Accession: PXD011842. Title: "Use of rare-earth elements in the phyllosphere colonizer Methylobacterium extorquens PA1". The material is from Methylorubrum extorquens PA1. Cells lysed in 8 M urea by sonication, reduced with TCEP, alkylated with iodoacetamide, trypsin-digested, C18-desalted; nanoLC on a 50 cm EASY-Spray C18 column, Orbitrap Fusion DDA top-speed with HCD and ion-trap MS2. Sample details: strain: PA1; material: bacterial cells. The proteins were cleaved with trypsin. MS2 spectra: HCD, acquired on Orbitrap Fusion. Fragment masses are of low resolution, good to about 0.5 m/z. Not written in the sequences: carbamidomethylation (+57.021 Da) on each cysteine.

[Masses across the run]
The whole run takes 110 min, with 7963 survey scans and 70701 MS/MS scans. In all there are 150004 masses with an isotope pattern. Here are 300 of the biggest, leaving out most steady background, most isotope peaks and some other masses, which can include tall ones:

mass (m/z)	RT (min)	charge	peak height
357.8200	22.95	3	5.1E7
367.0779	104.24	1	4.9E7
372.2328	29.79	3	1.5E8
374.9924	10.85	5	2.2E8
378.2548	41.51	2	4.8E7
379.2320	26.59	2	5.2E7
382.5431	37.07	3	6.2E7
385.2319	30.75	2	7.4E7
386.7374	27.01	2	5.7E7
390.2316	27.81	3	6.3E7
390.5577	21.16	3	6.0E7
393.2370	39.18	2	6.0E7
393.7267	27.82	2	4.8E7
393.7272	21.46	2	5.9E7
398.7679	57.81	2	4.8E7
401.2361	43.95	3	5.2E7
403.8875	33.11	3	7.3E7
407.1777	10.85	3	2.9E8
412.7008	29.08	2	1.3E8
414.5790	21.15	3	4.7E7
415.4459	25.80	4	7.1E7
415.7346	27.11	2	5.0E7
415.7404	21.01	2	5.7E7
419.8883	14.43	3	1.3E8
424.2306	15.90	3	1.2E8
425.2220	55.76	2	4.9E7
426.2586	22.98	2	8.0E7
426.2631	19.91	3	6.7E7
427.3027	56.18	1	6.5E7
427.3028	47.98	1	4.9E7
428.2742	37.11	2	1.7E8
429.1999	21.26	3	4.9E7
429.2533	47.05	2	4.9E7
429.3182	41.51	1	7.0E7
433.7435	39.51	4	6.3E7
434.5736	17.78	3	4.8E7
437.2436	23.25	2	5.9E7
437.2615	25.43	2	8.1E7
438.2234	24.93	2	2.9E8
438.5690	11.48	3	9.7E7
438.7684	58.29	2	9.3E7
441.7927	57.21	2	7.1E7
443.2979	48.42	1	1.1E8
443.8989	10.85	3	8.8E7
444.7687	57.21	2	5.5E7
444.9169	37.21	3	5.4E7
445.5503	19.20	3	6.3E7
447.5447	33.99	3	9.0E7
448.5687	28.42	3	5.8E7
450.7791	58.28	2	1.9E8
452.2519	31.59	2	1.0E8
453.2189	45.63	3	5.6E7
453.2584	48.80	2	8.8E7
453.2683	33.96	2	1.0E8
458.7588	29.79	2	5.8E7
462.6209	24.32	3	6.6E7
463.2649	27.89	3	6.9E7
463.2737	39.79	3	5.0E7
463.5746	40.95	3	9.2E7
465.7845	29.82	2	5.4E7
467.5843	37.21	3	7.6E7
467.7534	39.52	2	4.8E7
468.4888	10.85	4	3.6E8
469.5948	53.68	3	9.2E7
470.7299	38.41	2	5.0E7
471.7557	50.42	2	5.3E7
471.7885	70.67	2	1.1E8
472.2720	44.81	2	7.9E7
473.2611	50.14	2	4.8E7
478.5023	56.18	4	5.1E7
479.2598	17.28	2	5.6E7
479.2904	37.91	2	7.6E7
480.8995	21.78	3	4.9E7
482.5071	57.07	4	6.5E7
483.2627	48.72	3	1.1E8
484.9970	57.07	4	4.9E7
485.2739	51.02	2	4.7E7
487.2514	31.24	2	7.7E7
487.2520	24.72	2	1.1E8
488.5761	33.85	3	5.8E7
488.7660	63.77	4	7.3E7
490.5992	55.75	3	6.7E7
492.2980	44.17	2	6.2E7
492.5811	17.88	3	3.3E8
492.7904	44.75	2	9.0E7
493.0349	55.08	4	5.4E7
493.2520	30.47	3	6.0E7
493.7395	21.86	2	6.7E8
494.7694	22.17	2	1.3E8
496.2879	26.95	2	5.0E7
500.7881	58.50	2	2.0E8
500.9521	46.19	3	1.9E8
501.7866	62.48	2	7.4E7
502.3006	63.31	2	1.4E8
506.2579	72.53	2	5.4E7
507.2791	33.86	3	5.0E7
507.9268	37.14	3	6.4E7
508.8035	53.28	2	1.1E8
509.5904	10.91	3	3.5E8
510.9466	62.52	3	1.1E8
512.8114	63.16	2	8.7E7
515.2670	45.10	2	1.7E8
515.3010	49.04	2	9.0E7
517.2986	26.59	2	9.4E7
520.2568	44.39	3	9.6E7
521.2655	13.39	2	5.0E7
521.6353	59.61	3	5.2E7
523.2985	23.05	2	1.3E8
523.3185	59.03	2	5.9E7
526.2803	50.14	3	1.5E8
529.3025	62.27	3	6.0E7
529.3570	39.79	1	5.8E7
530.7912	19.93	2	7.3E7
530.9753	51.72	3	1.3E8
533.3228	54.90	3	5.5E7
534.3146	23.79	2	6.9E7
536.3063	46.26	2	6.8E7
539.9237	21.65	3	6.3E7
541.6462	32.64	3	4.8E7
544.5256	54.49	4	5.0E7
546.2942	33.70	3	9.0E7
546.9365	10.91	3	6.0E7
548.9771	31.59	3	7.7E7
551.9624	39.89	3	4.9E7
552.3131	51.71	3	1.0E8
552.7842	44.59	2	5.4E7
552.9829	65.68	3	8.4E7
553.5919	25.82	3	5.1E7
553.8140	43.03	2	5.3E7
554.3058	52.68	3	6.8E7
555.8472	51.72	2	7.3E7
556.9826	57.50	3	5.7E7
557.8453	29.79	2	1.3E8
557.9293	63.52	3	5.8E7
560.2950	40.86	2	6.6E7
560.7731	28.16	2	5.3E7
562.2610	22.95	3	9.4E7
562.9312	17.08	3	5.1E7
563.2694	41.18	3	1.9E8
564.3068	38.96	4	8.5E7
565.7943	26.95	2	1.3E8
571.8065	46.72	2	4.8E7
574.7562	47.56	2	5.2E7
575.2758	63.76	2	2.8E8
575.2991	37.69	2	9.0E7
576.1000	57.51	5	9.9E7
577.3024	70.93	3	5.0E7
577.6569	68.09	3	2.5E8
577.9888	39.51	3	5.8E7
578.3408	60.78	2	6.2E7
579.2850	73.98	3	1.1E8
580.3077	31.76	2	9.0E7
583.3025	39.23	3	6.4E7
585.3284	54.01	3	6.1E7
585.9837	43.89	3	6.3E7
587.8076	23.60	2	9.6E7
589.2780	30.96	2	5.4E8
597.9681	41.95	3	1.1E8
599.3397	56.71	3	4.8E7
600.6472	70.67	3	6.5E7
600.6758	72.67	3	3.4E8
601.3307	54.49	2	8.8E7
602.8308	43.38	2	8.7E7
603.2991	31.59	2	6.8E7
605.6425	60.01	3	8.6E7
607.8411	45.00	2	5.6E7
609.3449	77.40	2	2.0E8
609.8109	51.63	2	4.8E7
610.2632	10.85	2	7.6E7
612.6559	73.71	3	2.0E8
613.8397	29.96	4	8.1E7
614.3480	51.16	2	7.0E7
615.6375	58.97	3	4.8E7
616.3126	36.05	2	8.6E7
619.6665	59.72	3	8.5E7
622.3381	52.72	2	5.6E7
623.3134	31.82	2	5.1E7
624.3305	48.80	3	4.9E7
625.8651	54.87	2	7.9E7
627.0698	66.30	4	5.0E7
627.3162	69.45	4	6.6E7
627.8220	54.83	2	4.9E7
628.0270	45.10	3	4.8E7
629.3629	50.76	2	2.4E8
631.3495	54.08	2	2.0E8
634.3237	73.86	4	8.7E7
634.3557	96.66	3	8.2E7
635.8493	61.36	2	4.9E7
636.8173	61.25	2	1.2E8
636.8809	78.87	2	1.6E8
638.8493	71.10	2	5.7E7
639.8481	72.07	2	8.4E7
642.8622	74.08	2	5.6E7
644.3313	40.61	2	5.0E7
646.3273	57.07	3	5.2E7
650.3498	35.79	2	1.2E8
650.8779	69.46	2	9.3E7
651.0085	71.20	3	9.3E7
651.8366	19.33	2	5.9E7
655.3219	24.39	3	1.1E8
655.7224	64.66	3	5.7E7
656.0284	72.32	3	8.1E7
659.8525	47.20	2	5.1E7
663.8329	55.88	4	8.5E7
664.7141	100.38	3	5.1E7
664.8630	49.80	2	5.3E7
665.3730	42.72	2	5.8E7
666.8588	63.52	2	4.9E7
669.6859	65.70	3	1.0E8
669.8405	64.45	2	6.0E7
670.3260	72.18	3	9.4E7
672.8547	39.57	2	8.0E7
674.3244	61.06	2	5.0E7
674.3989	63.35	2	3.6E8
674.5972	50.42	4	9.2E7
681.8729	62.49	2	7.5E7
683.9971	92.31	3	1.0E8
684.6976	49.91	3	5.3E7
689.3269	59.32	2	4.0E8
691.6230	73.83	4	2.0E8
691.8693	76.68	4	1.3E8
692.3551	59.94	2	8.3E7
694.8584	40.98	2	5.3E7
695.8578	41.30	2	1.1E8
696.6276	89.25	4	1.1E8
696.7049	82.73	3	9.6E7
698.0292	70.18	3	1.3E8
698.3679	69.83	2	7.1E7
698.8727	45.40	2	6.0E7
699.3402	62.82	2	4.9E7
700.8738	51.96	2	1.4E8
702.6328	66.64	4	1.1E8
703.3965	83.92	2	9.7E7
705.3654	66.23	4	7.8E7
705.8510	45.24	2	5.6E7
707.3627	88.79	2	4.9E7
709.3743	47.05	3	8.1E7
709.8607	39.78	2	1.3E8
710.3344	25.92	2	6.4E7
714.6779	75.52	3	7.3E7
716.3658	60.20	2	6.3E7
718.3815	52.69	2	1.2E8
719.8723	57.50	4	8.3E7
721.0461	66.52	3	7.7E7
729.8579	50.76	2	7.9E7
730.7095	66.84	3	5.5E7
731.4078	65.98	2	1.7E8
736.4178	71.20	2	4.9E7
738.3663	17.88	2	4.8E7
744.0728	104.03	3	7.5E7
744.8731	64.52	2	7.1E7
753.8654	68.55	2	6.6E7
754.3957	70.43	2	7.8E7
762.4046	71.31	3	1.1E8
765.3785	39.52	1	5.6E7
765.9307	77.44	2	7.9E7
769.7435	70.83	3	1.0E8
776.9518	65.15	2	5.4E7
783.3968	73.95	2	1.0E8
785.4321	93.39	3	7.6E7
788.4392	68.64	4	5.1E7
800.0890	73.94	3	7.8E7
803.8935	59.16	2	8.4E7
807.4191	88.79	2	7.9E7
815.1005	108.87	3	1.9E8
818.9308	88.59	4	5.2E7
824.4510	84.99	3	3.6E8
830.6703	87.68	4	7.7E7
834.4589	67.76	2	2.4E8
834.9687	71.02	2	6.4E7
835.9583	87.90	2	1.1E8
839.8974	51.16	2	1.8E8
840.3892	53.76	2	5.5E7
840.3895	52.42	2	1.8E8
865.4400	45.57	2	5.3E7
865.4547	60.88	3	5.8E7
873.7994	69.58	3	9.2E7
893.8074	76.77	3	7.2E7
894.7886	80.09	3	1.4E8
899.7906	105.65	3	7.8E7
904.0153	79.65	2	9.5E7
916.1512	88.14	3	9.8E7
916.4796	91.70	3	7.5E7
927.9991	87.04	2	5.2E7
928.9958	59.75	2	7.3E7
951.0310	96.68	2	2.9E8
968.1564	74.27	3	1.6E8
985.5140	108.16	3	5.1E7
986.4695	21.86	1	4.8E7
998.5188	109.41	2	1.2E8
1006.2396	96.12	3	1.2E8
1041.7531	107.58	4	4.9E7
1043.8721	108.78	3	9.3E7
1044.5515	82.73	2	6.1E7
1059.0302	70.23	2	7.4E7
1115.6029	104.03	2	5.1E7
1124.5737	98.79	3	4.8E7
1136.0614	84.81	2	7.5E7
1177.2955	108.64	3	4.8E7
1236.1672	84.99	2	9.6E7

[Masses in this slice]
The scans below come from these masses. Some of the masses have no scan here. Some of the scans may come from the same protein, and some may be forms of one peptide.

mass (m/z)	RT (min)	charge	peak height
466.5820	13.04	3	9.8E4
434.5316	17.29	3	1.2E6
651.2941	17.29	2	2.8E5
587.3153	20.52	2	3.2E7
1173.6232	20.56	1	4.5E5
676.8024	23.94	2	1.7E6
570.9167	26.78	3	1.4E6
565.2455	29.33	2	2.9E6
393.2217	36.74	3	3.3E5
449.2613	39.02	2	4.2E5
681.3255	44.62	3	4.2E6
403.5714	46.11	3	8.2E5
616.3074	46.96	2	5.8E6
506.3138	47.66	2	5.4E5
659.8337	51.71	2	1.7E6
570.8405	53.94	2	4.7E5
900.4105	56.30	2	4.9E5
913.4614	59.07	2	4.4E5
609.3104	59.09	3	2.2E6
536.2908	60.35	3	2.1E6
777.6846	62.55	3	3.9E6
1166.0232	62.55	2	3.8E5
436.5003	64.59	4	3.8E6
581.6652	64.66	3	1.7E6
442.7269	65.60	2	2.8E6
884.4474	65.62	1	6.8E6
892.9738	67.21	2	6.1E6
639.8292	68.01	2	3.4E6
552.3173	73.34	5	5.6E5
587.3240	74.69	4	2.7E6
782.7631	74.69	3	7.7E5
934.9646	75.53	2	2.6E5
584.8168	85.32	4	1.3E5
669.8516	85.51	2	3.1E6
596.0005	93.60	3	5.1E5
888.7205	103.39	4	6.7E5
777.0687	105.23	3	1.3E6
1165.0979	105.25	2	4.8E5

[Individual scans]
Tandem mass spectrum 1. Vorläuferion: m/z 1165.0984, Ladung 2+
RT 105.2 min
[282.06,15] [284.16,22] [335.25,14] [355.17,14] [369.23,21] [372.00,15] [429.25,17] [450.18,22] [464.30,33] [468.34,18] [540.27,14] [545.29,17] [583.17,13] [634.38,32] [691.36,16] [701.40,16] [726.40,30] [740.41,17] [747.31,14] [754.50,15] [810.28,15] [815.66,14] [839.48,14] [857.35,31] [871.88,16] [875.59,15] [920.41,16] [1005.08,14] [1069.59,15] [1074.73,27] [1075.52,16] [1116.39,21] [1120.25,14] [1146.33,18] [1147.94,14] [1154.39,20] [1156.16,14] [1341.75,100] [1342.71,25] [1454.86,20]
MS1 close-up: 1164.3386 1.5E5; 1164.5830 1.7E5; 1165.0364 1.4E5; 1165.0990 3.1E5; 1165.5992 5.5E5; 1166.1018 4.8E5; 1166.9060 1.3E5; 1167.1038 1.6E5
Peaks accounted for: 335.25 [y2 +CR] | 464.30 [y3 +E] | 634.38 [y5 +GI] | 747.31 [y6 +L] | 1074.73 [y10] | 1341.75 [y13 +PAV] | 369.23 [b4-H2O] | 468.34 [b5-H2O] | 726.40 [b7-H2O] | 875.59 [y8 or b8] | 1454.86 [y14 or b14] | 1156.16 [precursor-H2O++] | 1342.71 [y13 isotope]
Putative IDs:
* SVLSVEEMLPAVAQGALGIECR, probability 90%

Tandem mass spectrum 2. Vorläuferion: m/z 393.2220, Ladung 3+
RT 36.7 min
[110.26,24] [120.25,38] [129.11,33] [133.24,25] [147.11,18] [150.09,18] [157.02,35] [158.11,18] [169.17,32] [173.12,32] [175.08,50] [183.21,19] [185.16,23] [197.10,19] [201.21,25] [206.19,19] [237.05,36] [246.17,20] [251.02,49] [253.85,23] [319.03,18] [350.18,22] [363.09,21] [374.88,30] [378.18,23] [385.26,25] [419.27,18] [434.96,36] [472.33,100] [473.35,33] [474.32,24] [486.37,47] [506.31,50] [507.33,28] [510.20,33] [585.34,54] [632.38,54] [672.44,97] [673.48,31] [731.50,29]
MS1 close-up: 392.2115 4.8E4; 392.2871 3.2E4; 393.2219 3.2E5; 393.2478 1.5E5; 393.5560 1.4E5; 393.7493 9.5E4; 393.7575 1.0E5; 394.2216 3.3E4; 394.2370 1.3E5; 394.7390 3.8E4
Peaks accounted for: 175.08 [y1 +R] | 472.33 [y4 +PLS] | 632.38 [y5 +C] | 731.50 [y6 +V] | 434.96 [y7++ +H] | 197.10 [b2 +PV] | 169.17 [a2] | 419.27 [a4] | 110.26 [imm. H] | 473.35 [y4 isotope]
Putative IDs:
* PVIHVCPLSR, probability 99%

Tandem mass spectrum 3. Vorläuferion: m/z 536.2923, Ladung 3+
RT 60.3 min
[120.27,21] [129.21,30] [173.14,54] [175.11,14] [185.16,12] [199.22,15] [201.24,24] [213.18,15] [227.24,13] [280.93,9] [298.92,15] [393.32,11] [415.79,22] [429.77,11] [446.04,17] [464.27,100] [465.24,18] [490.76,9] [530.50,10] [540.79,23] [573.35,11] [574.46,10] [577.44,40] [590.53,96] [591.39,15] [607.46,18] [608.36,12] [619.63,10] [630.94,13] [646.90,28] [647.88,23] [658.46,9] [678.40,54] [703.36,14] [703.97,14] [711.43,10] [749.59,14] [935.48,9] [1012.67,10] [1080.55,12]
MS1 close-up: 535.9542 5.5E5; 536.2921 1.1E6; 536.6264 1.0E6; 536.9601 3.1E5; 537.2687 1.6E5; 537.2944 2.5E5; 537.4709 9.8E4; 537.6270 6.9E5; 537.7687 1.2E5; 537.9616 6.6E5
Peaks accounted for: 175.11 [y1 +R] | 393.32 [y3 +MS] | 464.27 [y4 +A] | 577.44 [y5 +I] | 678.40 [y6 +T] | 749.59 [y7 +A] | 703.97 [y13++] | 201.24 [b2 +VT] | 711.43 [b7] | 429.77 [b8++ +F] | 630.94 [y12-H2O++] | 1012.67 [b10-H2O] | 173.14 [a2] | 530.50 [precursor-H2O+++] | 120.27 [imm. F]
Putative IDs:
* VTKLPDGFATIAMSR, probability 99%

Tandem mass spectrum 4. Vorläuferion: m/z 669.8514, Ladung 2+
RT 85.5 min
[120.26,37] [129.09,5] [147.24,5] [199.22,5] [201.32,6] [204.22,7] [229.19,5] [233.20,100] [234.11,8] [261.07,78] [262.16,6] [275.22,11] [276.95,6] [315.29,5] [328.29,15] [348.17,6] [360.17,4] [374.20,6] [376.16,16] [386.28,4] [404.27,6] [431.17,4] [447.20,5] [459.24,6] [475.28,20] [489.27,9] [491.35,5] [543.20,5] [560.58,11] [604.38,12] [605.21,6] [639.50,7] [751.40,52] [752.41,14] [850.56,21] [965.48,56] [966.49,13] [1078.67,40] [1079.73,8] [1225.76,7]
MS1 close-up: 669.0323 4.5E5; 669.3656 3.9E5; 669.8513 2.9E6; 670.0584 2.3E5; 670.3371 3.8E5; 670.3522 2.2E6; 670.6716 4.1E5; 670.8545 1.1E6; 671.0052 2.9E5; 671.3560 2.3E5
Peaks accounted for: 147.24 [y1 +K] | 204.22 [y2 +G] | 275.22 [y3 +A] | 404.27 [y4 +E] | 475.28 [y5 +A] | 604.38 [y6 +E] | 751.40 [y7 +F] | 376.16 [y7++] | 850.56 [y8 +V] | 965.48 [y9 +D] | 1078.67 [y10 +I] | 1225.76 [y11 +F] | 261.07 [b2 +LF] | 374.20 [b3 +I] | 489.27 [b4 +D] | 129.09 [y1-H2O] | 386.28 [y4-H2O] | 233.20 [a2] | 120.26 [imm. F] | 605.21 [y6 isotope] | 752.41 [y7 isotope] | 966.49 [y9 isotope] | 1079.73 [y10 isotope]
Putative IDs:
* LFIDVFEAEAGK, probability 99%

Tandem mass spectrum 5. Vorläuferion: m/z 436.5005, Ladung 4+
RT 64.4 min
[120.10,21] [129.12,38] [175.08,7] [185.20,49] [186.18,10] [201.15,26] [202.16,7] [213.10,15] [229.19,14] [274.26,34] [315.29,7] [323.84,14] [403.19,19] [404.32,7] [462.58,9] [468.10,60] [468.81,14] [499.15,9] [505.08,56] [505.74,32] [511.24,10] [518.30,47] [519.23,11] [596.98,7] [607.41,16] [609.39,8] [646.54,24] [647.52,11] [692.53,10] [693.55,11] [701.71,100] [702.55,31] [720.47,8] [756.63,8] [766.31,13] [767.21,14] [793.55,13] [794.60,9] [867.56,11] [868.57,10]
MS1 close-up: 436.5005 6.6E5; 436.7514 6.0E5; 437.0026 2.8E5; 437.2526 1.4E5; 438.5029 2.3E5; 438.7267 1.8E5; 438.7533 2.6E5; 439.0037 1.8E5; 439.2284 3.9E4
Peaks accounted for: 175.08 [y1 +R] | 274.26 [y2 +V] | 403.19 [y3 +E] | 518.30 [y4 +D] | 646.54 [y5 +K] | 323.84 [y5++] | 793.55 [y6 +F] | 701.71 [y11++] | 468.10 [y11+++] | 766.31 [y12++ +E] | 511.24 [y12+++] | 213.10 [b2 +LV] | 692.53 [y11-H2O++] | 185.20 [a2] | 120.10 [imm. F] | 519.23 [y4 isotope] | 647.52 [y5 isotope] | 794.60 [y6 isotope]
Putative IDs:
* LVEPLRELFKDEVR, probability 99%

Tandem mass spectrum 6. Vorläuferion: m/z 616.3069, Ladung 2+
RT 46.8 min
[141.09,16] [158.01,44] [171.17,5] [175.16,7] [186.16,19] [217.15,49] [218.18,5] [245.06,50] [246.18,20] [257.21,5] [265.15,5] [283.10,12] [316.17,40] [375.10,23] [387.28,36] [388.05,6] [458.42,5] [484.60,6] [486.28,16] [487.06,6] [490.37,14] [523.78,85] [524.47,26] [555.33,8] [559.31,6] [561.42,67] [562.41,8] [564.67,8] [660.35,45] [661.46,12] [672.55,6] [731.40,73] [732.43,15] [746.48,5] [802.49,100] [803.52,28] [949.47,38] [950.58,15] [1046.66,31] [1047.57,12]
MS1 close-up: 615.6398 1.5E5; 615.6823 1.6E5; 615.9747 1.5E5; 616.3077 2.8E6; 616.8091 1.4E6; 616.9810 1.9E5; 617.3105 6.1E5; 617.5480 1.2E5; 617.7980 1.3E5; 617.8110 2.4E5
Peaks accounted for: 175.16 [y1 +R] | 375.10 [y3 +EA] | 490.37 [y4 +D] | 561.42 [y5 +A] | 660.35 [y6 +V] | 731.40 [y7 +A] | 802.49 [y8 +A] | 949.47 [y9 +F] | 1046.66 [y10 +P] | 523.78 [y10++] | 559.31 [y11++ +A] | 186.16 [b2 +NA] | 283.10 [b3 +P] | 265.15 [b3-H2O] | 555.33 [b6-NH3] | 158.01 [a2] | 562.41 [y5 isotope] | 661.46 [y6 isotope] | 732.43 [y7 isotope] | 803.52 [y8 isotope] | 950.58 [y9 isotope] | 1047.57 [y10 isotope]
Putative IDs:
* NAPFAAVADEAR, probability 99%

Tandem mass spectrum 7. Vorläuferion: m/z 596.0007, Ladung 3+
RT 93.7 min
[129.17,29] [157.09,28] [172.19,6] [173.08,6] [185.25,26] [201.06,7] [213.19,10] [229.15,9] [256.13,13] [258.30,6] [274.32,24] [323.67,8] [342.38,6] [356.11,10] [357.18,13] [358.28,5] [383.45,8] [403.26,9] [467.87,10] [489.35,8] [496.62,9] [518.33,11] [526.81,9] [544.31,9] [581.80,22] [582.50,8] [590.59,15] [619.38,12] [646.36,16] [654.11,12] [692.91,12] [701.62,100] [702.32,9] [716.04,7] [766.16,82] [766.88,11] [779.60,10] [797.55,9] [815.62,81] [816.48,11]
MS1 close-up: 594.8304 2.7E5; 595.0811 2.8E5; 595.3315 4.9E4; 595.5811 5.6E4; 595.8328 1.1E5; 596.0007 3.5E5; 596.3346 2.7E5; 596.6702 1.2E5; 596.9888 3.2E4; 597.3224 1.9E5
Relative to scan 5, the neutral mass is about 43.01 Da heavier. The peaks in common include scan 5's y2, y3, y5, y5++, y11++ and y12++. Moved by the same mass: that scan's b2 to 256.13.
Peaks accounted for: 274.32 [y2 +VR] | 403.26 [y3 +E] | 646.36 [y5 +KD] | 323.67 [y5++] | 701.62 [y11++] | 766.16 [y12++ +E] | 815.62 [y13++ +V] | 544.31 [y13+++] | 157.09 [b1 +(carb)-L] | 256.13 [b2 +V] | 797.55 [b13-H2O++] | 357.18 [a3] | 518.33 [y4 or y8++]
Putative IDs:
* (carb)-LVEPLRELFKDEVR, probability 85%

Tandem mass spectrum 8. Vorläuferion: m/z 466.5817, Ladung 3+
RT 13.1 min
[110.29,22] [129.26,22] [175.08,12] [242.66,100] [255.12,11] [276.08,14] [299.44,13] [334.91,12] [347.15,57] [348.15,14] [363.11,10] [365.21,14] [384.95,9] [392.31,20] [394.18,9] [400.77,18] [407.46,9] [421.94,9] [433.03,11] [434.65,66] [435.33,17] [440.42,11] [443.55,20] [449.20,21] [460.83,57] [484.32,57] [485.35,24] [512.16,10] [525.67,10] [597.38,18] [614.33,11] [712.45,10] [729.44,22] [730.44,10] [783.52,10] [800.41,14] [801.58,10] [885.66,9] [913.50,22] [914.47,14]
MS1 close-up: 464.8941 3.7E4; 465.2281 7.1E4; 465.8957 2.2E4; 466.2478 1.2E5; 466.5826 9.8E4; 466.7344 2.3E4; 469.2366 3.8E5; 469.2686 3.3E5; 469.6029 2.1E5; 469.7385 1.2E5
Peaks accounted for: 175.08 [y1 +R] | 913.50 [y8] | 129.26 [b2 +AG] | 729.44 [b8] | 365.21 [b8++] | 800.41 [b9 +A] | 400.77 [b9++] | 449.20 [b10++ +P] | 484.32 [y4-NH3] | 440.42 [b10-H2O++] | 460.83 [precursor-H2O+++] | 730.44 [b8 isotope] | 914.47 [y8 isotope]
Putative IDs:
* AGGPSDPFAPVRAR, probability 90%

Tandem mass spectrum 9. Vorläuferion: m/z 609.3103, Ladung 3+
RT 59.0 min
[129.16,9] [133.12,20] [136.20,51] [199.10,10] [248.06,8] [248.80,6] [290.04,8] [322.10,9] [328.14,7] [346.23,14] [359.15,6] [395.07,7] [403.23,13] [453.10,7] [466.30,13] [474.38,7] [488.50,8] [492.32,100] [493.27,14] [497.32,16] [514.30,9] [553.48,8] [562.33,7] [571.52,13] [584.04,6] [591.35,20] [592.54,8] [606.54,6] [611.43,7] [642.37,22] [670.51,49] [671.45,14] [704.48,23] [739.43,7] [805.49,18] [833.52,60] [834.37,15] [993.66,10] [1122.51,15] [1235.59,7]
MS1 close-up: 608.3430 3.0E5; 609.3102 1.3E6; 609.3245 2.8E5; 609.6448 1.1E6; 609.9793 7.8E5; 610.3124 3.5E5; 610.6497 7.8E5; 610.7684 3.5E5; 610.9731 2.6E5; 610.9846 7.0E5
Peaks accounted for: 248.06 [y2 +TK] | 492.32 [y4 +PF] | 591.35 [y5 +V] | 704.48 [y6 +I] | 833.52 [y7 +E] | 514.30 [b4] | 670.51 [b6 +GV] | 1122.51 [b9 +YCE] | 1235.59 [b10 +I] | 474.38 [y4-H2O] | 642.37 [a6] | 805.49 [a7] | 993.66 [y8 or b8] | 136.20 [imm. Y] | 493.27 [y4 isotope] | 592.54 [y5 isotope] | 671.45 [b6 isotope] | 834.37 [y7 isotope]
Putative IDs:
* VREEGVYCEIVPFTK, probability 99%

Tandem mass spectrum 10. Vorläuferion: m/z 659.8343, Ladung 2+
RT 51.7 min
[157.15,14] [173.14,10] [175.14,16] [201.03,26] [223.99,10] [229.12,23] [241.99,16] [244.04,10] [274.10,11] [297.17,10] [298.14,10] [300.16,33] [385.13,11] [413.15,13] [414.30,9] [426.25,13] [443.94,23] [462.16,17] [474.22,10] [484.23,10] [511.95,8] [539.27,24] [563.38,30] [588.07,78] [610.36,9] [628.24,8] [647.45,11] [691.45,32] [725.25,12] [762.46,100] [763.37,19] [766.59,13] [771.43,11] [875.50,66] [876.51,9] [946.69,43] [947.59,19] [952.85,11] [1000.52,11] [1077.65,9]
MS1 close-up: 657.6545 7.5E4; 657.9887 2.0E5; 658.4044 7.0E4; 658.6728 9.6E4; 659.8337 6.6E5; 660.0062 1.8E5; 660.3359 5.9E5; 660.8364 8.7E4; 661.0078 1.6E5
Peaks accounted for: 175.14 [y1 +R] | 274.10 [y2 +V] | 462.16 [y4 +GM] | 563.38 [y5 +T] | 691.45 [y6 +Q] | 762.46 [y7 +A] | 875.50 [y8 +L] | 946.69 [y9 +A] | 1077.65 [y10 +M] | 588.07 [y11++ +P] | 241.99 [b3 +GSP] | 628.24 [b7] | 157.15 [y1-H2O] | 223.99 [b3-H2O] | 426.25 [b5-H2O] | 610.36 [b7-H2O] | 539.27 [b6-H2O or y10++] | 763.37 [y7 isotope] | 876.51 [y8 isotope] | 947.59 [y9 isotope]
Putative IDs:
* GSPMALAQTGMVR, probability 99%

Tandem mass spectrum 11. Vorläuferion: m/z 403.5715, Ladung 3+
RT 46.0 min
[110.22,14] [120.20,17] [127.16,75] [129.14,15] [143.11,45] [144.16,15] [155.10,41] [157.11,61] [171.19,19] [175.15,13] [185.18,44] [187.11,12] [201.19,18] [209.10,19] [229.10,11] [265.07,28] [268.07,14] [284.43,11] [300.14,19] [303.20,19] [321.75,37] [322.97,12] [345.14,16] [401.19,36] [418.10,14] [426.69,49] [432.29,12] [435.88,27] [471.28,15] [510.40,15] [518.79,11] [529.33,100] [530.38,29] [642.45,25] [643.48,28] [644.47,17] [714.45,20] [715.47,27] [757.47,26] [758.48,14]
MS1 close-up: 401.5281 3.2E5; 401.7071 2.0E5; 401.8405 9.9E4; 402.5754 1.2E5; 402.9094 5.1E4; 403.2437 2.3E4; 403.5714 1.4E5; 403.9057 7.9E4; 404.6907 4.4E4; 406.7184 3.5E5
Peaks accounted for: 303.20 [y2 +RK] | 432.29 [y3 +E] | 529.33 [y4 +P] | 642.45 [y5 +L] | 321.75 [y5++] | 757.47 [y6 +D] | 435.88 [y7++ +L] | 471.28 [y8++ +A] | 155.10 [b2 +GP] | 268.07 [b3 +L] | 284.43 [b6++ +ALD] | 129.14 [y1-H2O] | 127.16 [a2] | 530.38 [y4 isotope] | 758.48 [y6 isotope]
Putative IDs:
* GPLALDLPERK, probability 99%

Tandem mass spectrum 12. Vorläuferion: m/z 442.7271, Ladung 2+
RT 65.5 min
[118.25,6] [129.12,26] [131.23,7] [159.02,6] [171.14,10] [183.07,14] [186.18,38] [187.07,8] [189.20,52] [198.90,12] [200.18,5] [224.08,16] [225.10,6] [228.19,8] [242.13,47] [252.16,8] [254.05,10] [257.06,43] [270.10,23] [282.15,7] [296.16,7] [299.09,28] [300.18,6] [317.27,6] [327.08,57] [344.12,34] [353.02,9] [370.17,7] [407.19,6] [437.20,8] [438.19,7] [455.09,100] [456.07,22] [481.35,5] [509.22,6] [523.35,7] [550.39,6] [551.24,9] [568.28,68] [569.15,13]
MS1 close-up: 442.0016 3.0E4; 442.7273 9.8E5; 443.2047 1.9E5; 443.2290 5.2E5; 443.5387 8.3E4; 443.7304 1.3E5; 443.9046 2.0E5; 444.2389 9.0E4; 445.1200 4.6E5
Peaks accounted for: 189.20 [y2 +VA] | 317.27 [y3 +Q] | 198.90 [b2 +(pyro)-QS] | 270.10 [b3 +A] | 327.08 [b4 +G] | 455.09 [b5 +Q] | 568.28 [b6 +L] | 252.16 [b3-H2O] | 437.20 [b5-H2O] | 551.24 [b6-NH3] | 242.13 [a3] | 171.14 [a2 or y2-H2O] | 299.09 [y3-H2O or a4] | 456.07 [b5 isotope] | 569.15 [b6 isotope]
Putative IDs:
* (pyro)-QSAGQLQVA, probability 99%

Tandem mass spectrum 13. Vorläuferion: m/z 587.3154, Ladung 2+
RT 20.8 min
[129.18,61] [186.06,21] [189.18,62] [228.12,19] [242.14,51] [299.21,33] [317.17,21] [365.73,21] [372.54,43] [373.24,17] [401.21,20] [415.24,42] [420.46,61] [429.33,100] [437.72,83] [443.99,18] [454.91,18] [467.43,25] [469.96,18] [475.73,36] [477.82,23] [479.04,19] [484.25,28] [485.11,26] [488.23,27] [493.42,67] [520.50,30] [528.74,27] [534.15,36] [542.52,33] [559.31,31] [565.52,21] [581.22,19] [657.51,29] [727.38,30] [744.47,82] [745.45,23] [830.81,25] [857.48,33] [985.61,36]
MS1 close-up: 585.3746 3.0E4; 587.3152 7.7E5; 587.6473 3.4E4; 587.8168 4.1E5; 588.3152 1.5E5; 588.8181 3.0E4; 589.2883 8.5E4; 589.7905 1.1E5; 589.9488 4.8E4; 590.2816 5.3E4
Compared with scan 12, this peptide measures about 289.18 Da heavier. Shared peaks include scan 12's y2 and y3. Moved by the same mass: scan 12's b2 to 488.23 (b5 here), b3 to 559.31 (b6 here), b5 to 744.47 (b8 here), b6 to 857.48 (b9 here).
Peaks accounted for: 189.18 [y2 +VA] | 317.17 [y3 +Q] | 401.21 [b4] | 488.23 [b5 +S] | 559.31 [b6 +A] | 744.47 [b8 +GQ] | 857.48 [b9 +L] | 429.33 [b9++] | 985.61 [b10 +Q] | 493.42 [b10++] | 299.21 [y3-H2O] | 727.38 [b8-NH3] | 373.24 [a4] | 745.45 [b8 isotope]
Putative IDs:
* SGKQSAGQLQVA, probability 99%

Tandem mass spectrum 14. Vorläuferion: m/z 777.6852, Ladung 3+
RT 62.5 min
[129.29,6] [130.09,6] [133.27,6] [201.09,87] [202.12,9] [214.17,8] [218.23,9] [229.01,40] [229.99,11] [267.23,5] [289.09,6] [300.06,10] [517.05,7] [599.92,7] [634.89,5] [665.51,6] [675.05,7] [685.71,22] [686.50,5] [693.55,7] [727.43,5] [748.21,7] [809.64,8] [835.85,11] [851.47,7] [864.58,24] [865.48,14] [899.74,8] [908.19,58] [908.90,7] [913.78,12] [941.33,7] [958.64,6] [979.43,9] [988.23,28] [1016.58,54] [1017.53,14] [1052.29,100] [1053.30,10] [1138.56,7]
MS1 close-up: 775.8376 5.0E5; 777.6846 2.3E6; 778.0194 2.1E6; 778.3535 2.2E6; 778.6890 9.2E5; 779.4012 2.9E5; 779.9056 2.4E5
Peaks accounted for: 218.23 [y2 +AK] | 979.43 [y8] | 634.89 [y11++ +MGT] | 685.71 [y12++ +T] | 835.85 [y14++ +DW] | 864.58 [y15++ +G] | 908.19 [y16++ +S] | 988.23 [y17++ +C] | 1016.58 [y18++ +G] | 1052.29 [y19++ +A] | 229.01 [b2 +DI] | 300.06 [b3 +A] | 517.05 [b5 +GC] | 130.09 [y1-NH3] | 201.09 [a2] | 748.21 [a8]
Putative IDs:
* DIAGCSGDWTMGTYREEAIAK, probability 99%

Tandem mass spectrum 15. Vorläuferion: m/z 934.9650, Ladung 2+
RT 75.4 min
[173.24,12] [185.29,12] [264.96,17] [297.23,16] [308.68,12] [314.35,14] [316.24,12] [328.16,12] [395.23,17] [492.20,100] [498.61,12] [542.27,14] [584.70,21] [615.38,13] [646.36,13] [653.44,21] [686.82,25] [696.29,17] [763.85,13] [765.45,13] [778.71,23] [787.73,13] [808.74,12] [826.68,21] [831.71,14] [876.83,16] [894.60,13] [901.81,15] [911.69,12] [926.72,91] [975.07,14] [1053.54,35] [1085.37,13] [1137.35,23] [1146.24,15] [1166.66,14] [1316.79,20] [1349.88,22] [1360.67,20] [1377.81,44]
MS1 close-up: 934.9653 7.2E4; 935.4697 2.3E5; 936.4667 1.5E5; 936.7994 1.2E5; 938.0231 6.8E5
Peaks accounted for: nothing assigned
Putative IDs: not identified

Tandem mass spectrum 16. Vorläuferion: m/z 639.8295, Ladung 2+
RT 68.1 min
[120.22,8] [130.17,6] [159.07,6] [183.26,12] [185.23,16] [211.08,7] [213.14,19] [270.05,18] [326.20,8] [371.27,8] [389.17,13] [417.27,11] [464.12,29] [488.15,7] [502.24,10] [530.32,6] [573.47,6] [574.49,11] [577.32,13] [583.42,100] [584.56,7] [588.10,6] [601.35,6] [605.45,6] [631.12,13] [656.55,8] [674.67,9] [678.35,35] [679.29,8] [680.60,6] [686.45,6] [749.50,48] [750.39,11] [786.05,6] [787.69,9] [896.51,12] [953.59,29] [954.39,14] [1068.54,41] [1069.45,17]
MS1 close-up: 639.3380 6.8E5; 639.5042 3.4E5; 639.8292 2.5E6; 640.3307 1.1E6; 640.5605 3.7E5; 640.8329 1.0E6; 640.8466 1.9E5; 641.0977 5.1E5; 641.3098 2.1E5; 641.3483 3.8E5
Compared with scan 3, the neutral mass is about 328.21 Da lighter. Shared peaks include that scan's y4, y5, y6 and y7.
Peaks accounted for: 464.12 [y4] | 577.32 [y5 +I] | 678.35 [y6 +T] | 749.50 [y7 +A] | 896.51 [y8 +F] | 953.59 [y9 +G] | 1068.54 [y10 +D] | 583.42 [y11++ +P] | 211.08 [b2 +LP] | 326.20 [b3 +D] | 530.32 [b5 +GF] | 601.35 [b6 +A] | 574.49 [y11-H2O++] | 183.26 [a2] | 502.24 [a5] | 573.47 [a6] | 631.12 [precursor-H2O++] | 120.22 [imm. F] | 679.29 [y6 isotope] | 750.39 [y7 isotope] | 954.39 [y9 isotope] | 1069.45 [y10 isotope]
Putative IDs:
* LPDGFATIAMSR, probability 99%

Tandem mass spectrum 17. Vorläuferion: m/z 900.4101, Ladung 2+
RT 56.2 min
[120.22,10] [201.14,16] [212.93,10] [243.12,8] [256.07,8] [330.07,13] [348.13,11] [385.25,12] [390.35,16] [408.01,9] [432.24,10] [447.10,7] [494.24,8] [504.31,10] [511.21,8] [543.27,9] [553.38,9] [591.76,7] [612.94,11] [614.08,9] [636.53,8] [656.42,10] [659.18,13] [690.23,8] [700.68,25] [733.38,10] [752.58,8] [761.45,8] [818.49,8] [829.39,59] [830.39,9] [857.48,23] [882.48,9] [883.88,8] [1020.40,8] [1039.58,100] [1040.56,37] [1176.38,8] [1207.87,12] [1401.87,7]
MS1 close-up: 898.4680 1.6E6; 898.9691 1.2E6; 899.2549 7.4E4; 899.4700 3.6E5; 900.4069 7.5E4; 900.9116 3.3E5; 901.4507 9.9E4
Peaks accounted for: 504.31 [y4] | 829.39 [y7 +PLD] | 1039.58 [y9 +PL] | 612.94 [y11++ +GQ] | 201.14 [b2 +AE] | 330.07 [b3 +E] | 761.45 [b7] | 511.21 [y9-H2O++] | 733.38 [a7] | 830.39 [y7 isotope] | 1040.56 [y9 isotope]
Putative IDs:
* AEEMDGQPLPLDEEAR, probability 90%

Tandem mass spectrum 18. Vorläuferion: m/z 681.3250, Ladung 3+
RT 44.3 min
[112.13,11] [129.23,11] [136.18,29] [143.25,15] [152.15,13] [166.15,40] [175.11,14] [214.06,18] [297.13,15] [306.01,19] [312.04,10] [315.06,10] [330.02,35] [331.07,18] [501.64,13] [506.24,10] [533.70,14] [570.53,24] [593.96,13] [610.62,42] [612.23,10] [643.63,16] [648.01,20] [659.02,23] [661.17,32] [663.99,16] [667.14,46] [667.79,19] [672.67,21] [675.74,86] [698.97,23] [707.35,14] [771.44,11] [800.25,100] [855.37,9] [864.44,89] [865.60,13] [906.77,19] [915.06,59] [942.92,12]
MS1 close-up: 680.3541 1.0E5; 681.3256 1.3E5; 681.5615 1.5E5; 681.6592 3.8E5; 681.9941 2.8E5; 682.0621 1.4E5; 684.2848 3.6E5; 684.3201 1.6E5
Peaks accounted for: 175.11 [y1 +R] | 166.15 [y2++ +R] | 593.96 [y9++] | 643.63 [y10++ +V] | 707.35 [y11++ +K] | 771.44 [y12++ +Q] | 800.25 [y13++ +G] | 533.70 [y13+++] | 864.44 [y14++ +E] | 915.06 [y15++ +T] | 610.62 [y15+++] | 648.01 [y16+++ +L] | 214.06 [b2 +(carb)-GL] | 315.06 [b3 +T] | 855.37 [y14-H2O++] | 297.13 [b3-H2O] | 612.23 [b6-NH3] | 136.18 [imm. Y]
Putative IDs:
* (carb)-GLTEGQKVSYEMETDRR, probability 85%

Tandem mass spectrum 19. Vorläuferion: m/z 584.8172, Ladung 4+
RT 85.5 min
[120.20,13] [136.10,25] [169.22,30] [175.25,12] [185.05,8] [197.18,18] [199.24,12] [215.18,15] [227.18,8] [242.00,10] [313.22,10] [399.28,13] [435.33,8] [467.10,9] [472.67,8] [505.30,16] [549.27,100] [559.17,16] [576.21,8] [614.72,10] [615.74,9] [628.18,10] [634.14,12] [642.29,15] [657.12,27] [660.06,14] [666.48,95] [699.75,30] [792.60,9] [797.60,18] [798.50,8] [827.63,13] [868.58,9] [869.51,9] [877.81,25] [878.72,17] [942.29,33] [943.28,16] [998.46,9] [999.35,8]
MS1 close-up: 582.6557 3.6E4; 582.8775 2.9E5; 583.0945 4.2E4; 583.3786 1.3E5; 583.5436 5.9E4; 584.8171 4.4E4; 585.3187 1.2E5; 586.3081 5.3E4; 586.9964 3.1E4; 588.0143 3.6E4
Peaks accounted for: 175.25 [y1 +R] | 505.30 [y4 +AMK] | 634.14 [y5 +E] | 797.60 [y6 +Y] | 399.28 [y6++] | 657.12 [y11++] | 877.81 [y15++] | 942.29 [y16++ +E] | 998.46 [y17++ +L] | 242.00 [b3 +SGP] | 313.22 [a4] | 666.48 [y17+++ or b7-H2O] | 868.58 [b9 or y7] | 136.10 [imm. Y] | 798.50 [y6 isotope]
Putative IDs:
* SGPVLETALRPLYAAYEAMKR, probability 99%

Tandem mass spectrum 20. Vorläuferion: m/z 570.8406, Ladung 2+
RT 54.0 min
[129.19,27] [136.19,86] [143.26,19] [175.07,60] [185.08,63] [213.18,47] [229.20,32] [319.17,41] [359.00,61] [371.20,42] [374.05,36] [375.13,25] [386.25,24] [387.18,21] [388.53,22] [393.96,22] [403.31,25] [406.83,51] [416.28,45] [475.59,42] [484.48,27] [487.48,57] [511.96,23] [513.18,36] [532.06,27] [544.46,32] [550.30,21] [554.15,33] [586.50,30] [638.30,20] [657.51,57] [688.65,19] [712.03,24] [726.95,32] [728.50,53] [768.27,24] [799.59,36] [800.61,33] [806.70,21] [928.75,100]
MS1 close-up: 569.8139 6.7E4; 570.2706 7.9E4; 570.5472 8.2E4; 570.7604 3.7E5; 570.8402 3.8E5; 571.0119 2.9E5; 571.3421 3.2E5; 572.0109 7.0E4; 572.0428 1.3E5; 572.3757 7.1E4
Peaks accounted for: 175.07 [y1 +R] | 416.28 [y4 +GAL] | 487.48 [y5 +A] | 586.50 [y6 +V] | 657.51 [y7 +A] | 728.50 [y8 +A] | 799.59 [y9 +A] | 928.75 [y10 +E] | 213.18 [b2 +LV] | 484.48 [b5 +EAA] | 185.08 [a2]
Putative IDs:
* LVEAAAVAGALR, probability 99%

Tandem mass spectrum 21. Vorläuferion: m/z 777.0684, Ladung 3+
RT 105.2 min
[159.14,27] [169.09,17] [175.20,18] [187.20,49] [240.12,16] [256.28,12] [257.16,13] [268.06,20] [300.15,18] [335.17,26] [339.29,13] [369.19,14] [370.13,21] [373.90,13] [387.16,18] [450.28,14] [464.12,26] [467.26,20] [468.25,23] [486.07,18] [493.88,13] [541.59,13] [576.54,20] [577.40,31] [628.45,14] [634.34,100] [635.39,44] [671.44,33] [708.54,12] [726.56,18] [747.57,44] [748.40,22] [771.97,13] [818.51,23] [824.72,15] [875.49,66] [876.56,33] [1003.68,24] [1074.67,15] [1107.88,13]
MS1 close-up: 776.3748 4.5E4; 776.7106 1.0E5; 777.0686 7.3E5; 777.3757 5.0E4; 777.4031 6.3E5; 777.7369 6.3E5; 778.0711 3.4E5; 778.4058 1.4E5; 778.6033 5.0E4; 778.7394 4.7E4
The same neutral mass as scan 1, in a different charge state and at about the same time. Shared peaks include that scan's y2, y3, y5, y6 and y10.
Peaks accounted for: 175.20 [y1 +R] | 335.17 [y2 +C] | 464.12 [y3 +E] | 577.40 [y4 +I] | 634.34 [y5 +G] | 747.57 [y6 +L] | 818.51 [y7 +A] | 1003.68 [y9 +QG] | 1074.67 [y10 +A] | 671.44 [y13++ +PAV] | 187.20 [b2 +SV] | 300.15 [b3 +L] | 387.16 [b4 +S] | 628.45 [b12++] | 169.09 [b2-H2O] | 369.19 [b4-H2O] | 468.25 [b5-H2O] | 726.56 [b7-H2O] | 159.14 [a2] | 875.49 [y8 or b8] | 635.39 [y5 isotope] | 748.40 [y6 isotope]
Putative IDs:
* SVLSVEEMLPAVAQGALGIECR, probability 99%

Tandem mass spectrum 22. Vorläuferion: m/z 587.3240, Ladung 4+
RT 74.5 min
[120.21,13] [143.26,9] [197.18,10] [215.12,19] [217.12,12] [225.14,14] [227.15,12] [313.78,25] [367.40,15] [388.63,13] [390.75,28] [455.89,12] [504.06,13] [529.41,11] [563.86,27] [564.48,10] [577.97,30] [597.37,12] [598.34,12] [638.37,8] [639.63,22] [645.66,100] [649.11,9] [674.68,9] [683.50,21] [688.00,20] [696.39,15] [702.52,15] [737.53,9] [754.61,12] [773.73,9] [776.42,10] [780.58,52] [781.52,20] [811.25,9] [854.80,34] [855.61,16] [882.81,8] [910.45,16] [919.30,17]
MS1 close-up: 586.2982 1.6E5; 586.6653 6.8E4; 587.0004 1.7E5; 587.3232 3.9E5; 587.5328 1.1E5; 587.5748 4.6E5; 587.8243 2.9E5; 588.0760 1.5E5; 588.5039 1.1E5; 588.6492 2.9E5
Peaks accounted for: 529.41 [y5] | 313.78 [y6++ +P] | 683.50 [y7 +G] | 780.58 [y8 +P] | 688.00 [y13++] | 737.53 [y14++ +V] | 811.25 [y15++ +F] | 854.80 [y16++ +S] | 919.30 [y17++ +E] | 645.66 [y18+++ +P] | 225.14 [b2-H2O] | 215.12 [a2] | 120.21 [imm. F] | 781.52 [y8 isotope]
Putative IDs:
* ELGLPESFVGRHPFPGPGLAIR, probability 99%

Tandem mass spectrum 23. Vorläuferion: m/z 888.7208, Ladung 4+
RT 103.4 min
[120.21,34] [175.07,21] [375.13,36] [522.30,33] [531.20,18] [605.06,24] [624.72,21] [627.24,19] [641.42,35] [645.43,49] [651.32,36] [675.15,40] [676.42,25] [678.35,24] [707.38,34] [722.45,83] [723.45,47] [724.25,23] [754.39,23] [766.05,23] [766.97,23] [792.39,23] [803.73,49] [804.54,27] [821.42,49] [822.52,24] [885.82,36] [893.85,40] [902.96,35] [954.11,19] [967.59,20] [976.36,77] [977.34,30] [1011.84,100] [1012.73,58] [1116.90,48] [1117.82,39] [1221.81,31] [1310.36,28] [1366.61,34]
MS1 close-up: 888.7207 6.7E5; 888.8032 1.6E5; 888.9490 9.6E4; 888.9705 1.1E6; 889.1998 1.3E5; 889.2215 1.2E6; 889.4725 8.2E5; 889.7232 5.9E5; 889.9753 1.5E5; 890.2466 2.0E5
Peaks accounted for: 175.07 [y1 +R] | 375.13 [y3 +AE] | 522.30 [y4 +F] | 651.32 [y5 +E] | 722.45 [y6 +A] | 821.42 [y7 +V] | 766.05 [y14++] | 754.39 [b14++] | 803.73 [b15++ +V] | 902.96 [b17++ +PT] | 976.36 [b18++ +F] | 1011.84 [b19++ +A] | 707.38 [b20+++ +P] | 1116.90 [b21++ +L] | 1366.61 [b26++] | 120.21 [imm. F] | 723.45 [y6 isotope] | 822.52 [y7 isotope]
Putative IDs:
* LKANRPAGDFPLPEVPTFAPLVGDDLVAEFAER, probability 90%

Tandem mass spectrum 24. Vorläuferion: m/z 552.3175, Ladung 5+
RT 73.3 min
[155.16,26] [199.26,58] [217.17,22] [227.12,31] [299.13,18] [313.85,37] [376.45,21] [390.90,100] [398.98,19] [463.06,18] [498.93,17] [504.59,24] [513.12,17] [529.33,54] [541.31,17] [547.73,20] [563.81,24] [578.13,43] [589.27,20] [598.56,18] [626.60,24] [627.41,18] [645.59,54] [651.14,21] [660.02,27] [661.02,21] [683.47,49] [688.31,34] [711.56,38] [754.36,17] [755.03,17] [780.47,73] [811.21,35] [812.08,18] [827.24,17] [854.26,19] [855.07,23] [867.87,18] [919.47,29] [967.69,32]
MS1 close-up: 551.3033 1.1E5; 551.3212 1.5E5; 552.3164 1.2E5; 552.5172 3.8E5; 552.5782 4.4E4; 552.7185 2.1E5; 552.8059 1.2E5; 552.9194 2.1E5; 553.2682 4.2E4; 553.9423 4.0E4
Against scan 22, this peptide measures about 411.28 Da heavier. Shared peaks include scan 22's y5, y6++, y7, y8, y13++, y15++, y17++ and y18+++.
Peaks accounted for: 529.33 [y5] | 626.60 [y6 +P] | 313.85 [y6++] | 683.47 [y7 +G] | 780.47 [y8 +P] | 390.90 [y8++] | 513.12 [y10++ +PF] | 688.31 [y13++ +GRH] | 811.21 [y15++ +FV] | 919.47 [y17++ +ES] | 967.69 [y18++ +P] | 645.59 [y18+++] | 227.12 [b2 +LL] | 541.31 [b5 +GKE] | 867.87 [b16++] | 199.26 [a2] | 711.56 [b7 or b20+++]
Putative IDs:
* LLGKELGLPESFVGRHPFPGPGLAIR, probability 99%

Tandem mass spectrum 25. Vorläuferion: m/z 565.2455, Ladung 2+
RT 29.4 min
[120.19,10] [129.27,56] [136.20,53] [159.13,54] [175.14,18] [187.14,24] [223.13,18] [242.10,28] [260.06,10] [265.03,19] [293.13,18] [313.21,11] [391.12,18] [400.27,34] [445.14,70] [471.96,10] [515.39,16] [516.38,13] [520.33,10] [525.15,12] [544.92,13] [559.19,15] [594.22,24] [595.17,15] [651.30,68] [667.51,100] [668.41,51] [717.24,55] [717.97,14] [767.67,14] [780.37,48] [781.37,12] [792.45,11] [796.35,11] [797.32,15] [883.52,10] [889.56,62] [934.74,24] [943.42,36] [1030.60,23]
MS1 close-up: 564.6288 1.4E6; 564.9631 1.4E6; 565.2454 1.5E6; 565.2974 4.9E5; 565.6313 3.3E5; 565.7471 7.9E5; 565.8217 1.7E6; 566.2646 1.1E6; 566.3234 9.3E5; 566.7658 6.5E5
Peaks accounted for: 175.14 [y1 +R] | 520.33 [y4 +ETD] | 651.30 [y5 +M] | 780.37 [y6 +E] | 943.42 [y7 +Y] | 187.14 [b2 +VS] | 159.13 [a2] | 391.12 [y3 or y6++] | 136.20 [imm. Y] | 781.37 [y6 isotope]
Putative IDs:
* VSYEMETDR, probability 99%

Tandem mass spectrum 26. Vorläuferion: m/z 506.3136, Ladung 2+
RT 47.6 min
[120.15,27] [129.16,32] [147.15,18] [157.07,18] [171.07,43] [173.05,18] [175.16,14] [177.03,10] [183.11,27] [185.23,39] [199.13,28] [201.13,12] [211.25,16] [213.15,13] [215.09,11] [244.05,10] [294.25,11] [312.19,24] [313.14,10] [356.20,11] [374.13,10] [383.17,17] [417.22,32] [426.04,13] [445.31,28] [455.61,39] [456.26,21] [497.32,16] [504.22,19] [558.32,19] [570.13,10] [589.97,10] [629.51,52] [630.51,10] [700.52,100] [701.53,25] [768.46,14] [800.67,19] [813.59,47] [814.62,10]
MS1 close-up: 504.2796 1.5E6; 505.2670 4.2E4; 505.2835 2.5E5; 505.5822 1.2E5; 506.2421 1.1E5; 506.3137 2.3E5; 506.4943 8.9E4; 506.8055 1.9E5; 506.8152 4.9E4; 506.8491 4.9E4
Peaks accounted for: 147.15 [y1 +K] | 374.13 [y3 +QV] | 445.31 [y4 +A] | 558.32 [y5 +L] | 629.51 [y6 +A] | 700.52 [y7 +A] | 813.59 [y8 +I] | 199.13 [b2 +TP] | 312.19 [b3 +I] | 383.17 [b4 +A] | 129.16 [y1-H2O] | 356.20 [y3-H2O] | 294.25 [b3-H2O] | 171.07 [a2] | 497.32 [precursor-H2O++] | 630.51 [y6 isotope] | 701.53 [y7 isotope] | 814.62 [y8 isotope]
Putative IDs:
* TPIAALAQVK, probability 99%

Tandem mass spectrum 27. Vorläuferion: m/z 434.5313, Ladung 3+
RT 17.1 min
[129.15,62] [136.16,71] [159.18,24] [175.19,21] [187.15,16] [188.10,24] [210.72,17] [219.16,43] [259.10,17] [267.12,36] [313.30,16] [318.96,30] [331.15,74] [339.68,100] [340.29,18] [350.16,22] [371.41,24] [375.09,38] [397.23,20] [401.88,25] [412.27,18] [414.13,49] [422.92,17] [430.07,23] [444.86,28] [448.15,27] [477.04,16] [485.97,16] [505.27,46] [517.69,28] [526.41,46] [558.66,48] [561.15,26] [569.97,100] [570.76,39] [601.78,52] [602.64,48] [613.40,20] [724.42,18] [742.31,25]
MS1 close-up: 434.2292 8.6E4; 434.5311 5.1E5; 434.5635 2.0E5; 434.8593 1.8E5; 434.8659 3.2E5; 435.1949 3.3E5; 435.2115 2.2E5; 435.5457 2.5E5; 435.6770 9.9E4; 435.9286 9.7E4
Peaks accounted for: 175.19 [y1 +R] | 331.15 [y2 +R] | 412.27 [y6++] | 558.66 [y8++ +YE] | 601.78 [y9++ +S] | 401.88 [y9+++] | 187.15 [b2 +VS] | 350.16 [b3 +Y] | 159.18 [a2] | 477.04 [y7++ or b8-H2O++] | 136.16 [imm. Y]
Putative IDs:
* VSYEM(ox)ETDRR, probability 99%

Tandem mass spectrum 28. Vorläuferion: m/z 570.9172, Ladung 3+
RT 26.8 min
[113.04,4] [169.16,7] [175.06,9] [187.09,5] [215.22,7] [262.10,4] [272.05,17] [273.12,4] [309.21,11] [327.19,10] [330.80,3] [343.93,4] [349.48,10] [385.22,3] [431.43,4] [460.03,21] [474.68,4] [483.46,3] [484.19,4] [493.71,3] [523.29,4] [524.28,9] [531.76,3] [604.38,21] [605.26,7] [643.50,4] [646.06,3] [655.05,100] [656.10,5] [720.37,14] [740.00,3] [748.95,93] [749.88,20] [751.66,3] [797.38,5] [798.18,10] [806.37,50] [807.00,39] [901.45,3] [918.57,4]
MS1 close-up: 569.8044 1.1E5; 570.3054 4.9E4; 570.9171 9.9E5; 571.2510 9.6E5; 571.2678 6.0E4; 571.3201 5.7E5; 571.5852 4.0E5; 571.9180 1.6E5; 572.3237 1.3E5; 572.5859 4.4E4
Peaks accounted for: 175.06 [y1 +R] | 918.57 [y8] | 460.03 [y8++] | 524.28 [y9++ +E] | 604.38 [y10++ +C] | 655.05 [y11++ +T] | 720.37 [y12++ +M] | 748.95 [y13++ +G] | 806.37 [y14++ +D] | 215.22 [b2 +VD] | 272.05 [b3 +G] | 484.19 [y4-NH3] | 797.38 [y14-H2O++] | 385.22 [b4-H2O] | 187.09 [a2]
Putative IDs:
* VDGMTCEGCAEAVRR, probability 99%

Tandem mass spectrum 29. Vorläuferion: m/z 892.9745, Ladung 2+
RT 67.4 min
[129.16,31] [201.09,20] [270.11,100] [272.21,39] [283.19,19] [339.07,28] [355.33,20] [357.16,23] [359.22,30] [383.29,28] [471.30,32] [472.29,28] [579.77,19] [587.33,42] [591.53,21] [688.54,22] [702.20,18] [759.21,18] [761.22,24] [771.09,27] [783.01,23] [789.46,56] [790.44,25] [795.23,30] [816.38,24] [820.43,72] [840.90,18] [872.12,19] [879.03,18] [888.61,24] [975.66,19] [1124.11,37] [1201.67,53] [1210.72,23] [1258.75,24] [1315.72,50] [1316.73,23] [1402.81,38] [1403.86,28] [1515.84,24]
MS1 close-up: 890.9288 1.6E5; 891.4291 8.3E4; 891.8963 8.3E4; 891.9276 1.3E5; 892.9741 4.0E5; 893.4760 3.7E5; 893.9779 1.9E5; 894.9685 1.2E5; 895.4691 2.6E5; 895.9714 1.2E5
Peaks accounted for: 272.21 [y2 +PR] | 359.22 [y3 +S] | 472.29 [y4 +L] | 587.33 [y5 +D] | 688.54 [y6 +T] | 789.46 [y7 +T] | 888.61 [y8 +V] | 975.66 [y9 +S] | 1201.67 [y11 +PE] | 1258.75 [y12 +G] | 1315.72 [y13 +G] | 1402.81 [y14 +S] | 702.20 [y14++] | 1515.84 [y15 +L] | 270.11 [b3 +GVI] | 383.29 [b4 +L] | 129.16 [a2] | 355.33 [a4] | 790.44 [y7 isotope] | 1316.73 [y13 isotope] | 1403.86 [y14 isotope]
Putative IDs:
* GVILSGGPESVTTDLSPR, probability 99%

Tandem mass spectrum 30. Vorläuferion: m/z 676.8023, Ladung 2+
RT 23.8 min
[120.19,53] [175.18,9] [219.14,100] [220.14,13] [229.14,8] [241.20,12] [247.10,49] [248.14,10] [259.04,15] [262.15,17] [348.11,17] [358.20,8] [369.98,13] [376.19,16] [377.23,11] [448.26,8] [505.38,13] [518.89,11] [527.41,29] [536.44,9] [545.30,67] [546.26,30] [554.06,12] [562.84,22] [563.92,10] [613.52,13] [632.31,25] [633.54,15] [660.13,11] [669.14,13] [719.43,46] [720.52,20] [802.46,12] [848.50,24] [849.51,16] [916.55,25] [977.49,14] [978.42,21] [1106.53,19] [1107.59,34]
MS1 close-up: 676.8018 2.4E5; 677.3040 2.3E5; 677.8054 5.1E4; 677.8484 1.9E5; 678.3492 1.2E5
Peaks accounted for: 175.18 [y1 +R] | 262.15 [y2 +S] | 448.26 [y4 +GE] | 545.30 [y5 +P] | 632.31 [y6 +S] | 719.43 [y7 +S] | 848.50 [y8 +E] | 977.49 [y9 +E] | 1106.53 [y10 +E] | 554.06 [y10++] | 247.10 [b2 +FV] | 376.19 [b3 +E] | 505.38 [b4 +E] | 229.14 [b2-H2O] | 358.20 [b3-H2O] | 219.14 [a2] | 348.11 [a3] | 546.26 [y5 isotope] | 720.52 [y7 isotope] | 849.51 [y8 isotope]
Putative IDs:
* FVEEESSPGESR, probability 99%

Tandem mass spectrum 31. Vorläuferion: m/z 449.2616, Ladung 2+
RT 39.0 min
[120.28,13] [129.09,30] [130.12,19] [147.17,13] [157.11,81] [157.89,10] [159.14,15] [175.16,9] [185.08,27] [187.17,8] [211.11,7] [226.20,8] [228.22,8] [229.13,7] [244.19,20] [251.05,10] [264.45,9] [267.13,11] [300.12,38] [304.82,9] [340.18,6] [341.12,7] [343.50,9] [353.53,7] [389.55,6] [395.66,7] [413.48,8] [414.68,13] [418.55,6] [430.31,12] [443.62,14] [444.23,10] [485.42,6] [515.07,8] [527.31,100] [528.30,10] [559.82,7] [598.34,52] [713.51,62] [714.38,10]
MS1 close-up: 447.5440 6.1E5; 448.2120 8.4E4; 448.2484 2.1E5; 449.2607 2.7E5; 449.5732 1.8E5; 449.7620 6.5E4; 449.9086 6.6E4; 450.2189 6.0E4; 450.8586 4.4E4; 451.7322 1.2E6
Peaks accounted for: 175.16 [y1 +R] | 430.31 [y4 +ALA] | 527.31 [y5 +P] | 264.45 [y5++] | 598.34 [y6 +A] | 713.51 [y7 +D] | 185.08 [b2 +AL] | 300.12 [b3 +D] | 228.22 [y2-H2O] | 341.12 [y3-H2O] | 157.11 [a2 or y1-H2O] | 528.30 [y5 isotope] | 714.38 [y7 isotope]
Putative IDs:
* ALDAPALAR, probability 99%

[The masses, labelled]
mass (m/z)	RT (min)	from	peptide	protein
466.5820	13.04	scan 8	AGGPSDPFAPVRAR	LUD domain-containing protein (A0A1S1P9P4)
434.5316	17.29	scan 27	VSYEM(ox)ETDRR	cspE
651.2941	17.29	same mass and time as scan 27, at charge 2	VSYEM(ox)ETDRR	cspE
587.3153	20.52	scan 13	SGKQSAGQLQVA	cspE
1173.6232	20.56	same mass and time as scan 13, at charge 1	SGKQSAGQLQVA	cspE
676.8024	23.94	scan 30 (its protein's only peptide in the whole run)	FVEEESSPGESR	apaG (rests on one peptide)
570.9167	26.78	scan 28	VDGMTCEGCAEAVRR	Heavy metal transporter (A0A1S1PBE3)
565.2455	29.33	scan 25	VSYEMETDR	cspE
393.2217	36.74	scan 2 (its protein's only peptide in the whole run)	PVIHVCPLSR	Protein tyrosine phosphatase (A0AAX3WD42) (rests on one peptide)
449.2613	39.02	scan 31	ALDAPALAR	rarA
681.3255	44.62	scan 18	(carb)-GLTEGQKVSYEMETDRR	cspE
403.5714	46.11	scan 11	GPLALDLPERK	rnr
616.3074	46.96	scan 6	NAPFAAVADEAR	guaA
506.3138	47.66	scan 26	TPIAALAQVK	hemC
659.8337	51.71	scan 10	GSPMALAQTGMVR	hemC
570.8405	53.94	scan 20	LVEAAAVAGALR	rnr
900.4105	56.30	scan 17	AEEMDGQPLPLDEEAR	rarA
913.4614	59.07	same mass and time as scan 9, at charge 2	VREEGVYCEIVPFTK	guaA
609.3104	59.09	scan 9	VREEGVYCEIVPFTK	guaA
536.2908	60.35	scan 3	VTKLPDGFATIAMSR	guaA
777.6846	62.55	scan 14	DIAGCSGDWTMGTYREEAIAK	guaA
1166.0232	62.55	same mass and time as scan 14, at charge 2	DIAGCSGDWTMGTYREEAIAK	guaA
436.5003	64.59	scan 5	LVEPLRELFKDEVR	guaA
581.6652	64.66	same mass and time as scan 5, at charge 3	LVEPLRELFKDEVR	guaA
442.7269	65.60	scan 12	(pyro)-QSAGQLQVA	cspE
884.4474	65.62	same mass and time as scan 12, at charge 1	(pyro)-QSAGQLQVA	cspE
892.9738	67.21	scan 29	GVILSGGPESVTTDLSPR	guaA
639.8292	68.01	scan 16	LPDGFATIAMSR	guaA
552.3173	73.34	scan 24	LLGKELGLPESFVGRHPFPGPGLAIR	guaA
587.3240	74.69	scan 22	ELGLPESFVGRHPFPGPGLAIR	guaA
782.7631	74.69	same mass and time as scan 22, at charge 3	ELGLPESFVGRHPFPGPGLAIR	guaA
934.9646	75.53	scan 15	unknown	-
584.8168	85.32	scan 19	SGPVLETALRPLYAAYEAMKR	rnr
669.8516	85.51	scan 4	LFIDVFEAEAGK	guaA
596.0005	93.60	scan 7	(carb)-LVEPLRELFKDEVR	guaA
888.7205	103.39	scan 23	LKANRPAGDFPLPEVPTFAPLVGDDLVAEFAER	LUD domain-containing protein (A0A1S1P9P4)
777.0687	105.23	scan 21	SVLSVEEMLPAVAQGALGIECR	hemC
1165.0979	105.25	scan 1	SVLSVEEMLPAVAQGALGIECR	hemC

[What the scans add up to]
- Scans 1, 10, 21 and 26: 3 peptides of Porphobilinogen deaminase (hemC, B7KWK1, Methylorubrum extorquens). These scans cover residues 13-25, 187-208 and 246-255 of its 309 residues.
- Scans 3, 4, 5, 6, 7, 9, 14, 16, 22, 24 and 29: 10 peptides of GMP synthase [glutamine-hydrolyzing] (guaA, A0A1S1P2W7, Methylorubrum extorquens). These scans cover residues 28-42, 54-71, 143-169, 196-216, 310-321 and 368-407 of its 521 residues.
- Scans 8 and 23: 2 peptides of LUD domain-containing protein (BK022_02870, A0A1S1P9P4, Methylorubrum extorquens). These scans cover residues 11-43 and 54-67 of its 201 residues.
- Scans 11, 19 and 20: 3 peptides of Ribonuclease R (rnr, A0AAX3WLK4, Methylorubrum extorquens). These scans cover residues 406-426, 432-442 and 710-721 of its 788 residues.
- Scans 12, 13, 18, 25 and 27: 5 peptides of Cold-shock protein (cspE, A0A1S1P5F5, Methylorubrum extorquens). These scans cover residues 41-69 of its 69 residues.
- Scans 17 and 31: 2 peptides of Replication-associated recombination protein A (rarA, A0A2N9AH29, Methylorubrum extorquens). These scans cover residues 171-179 and 184-199 of its 442 residues.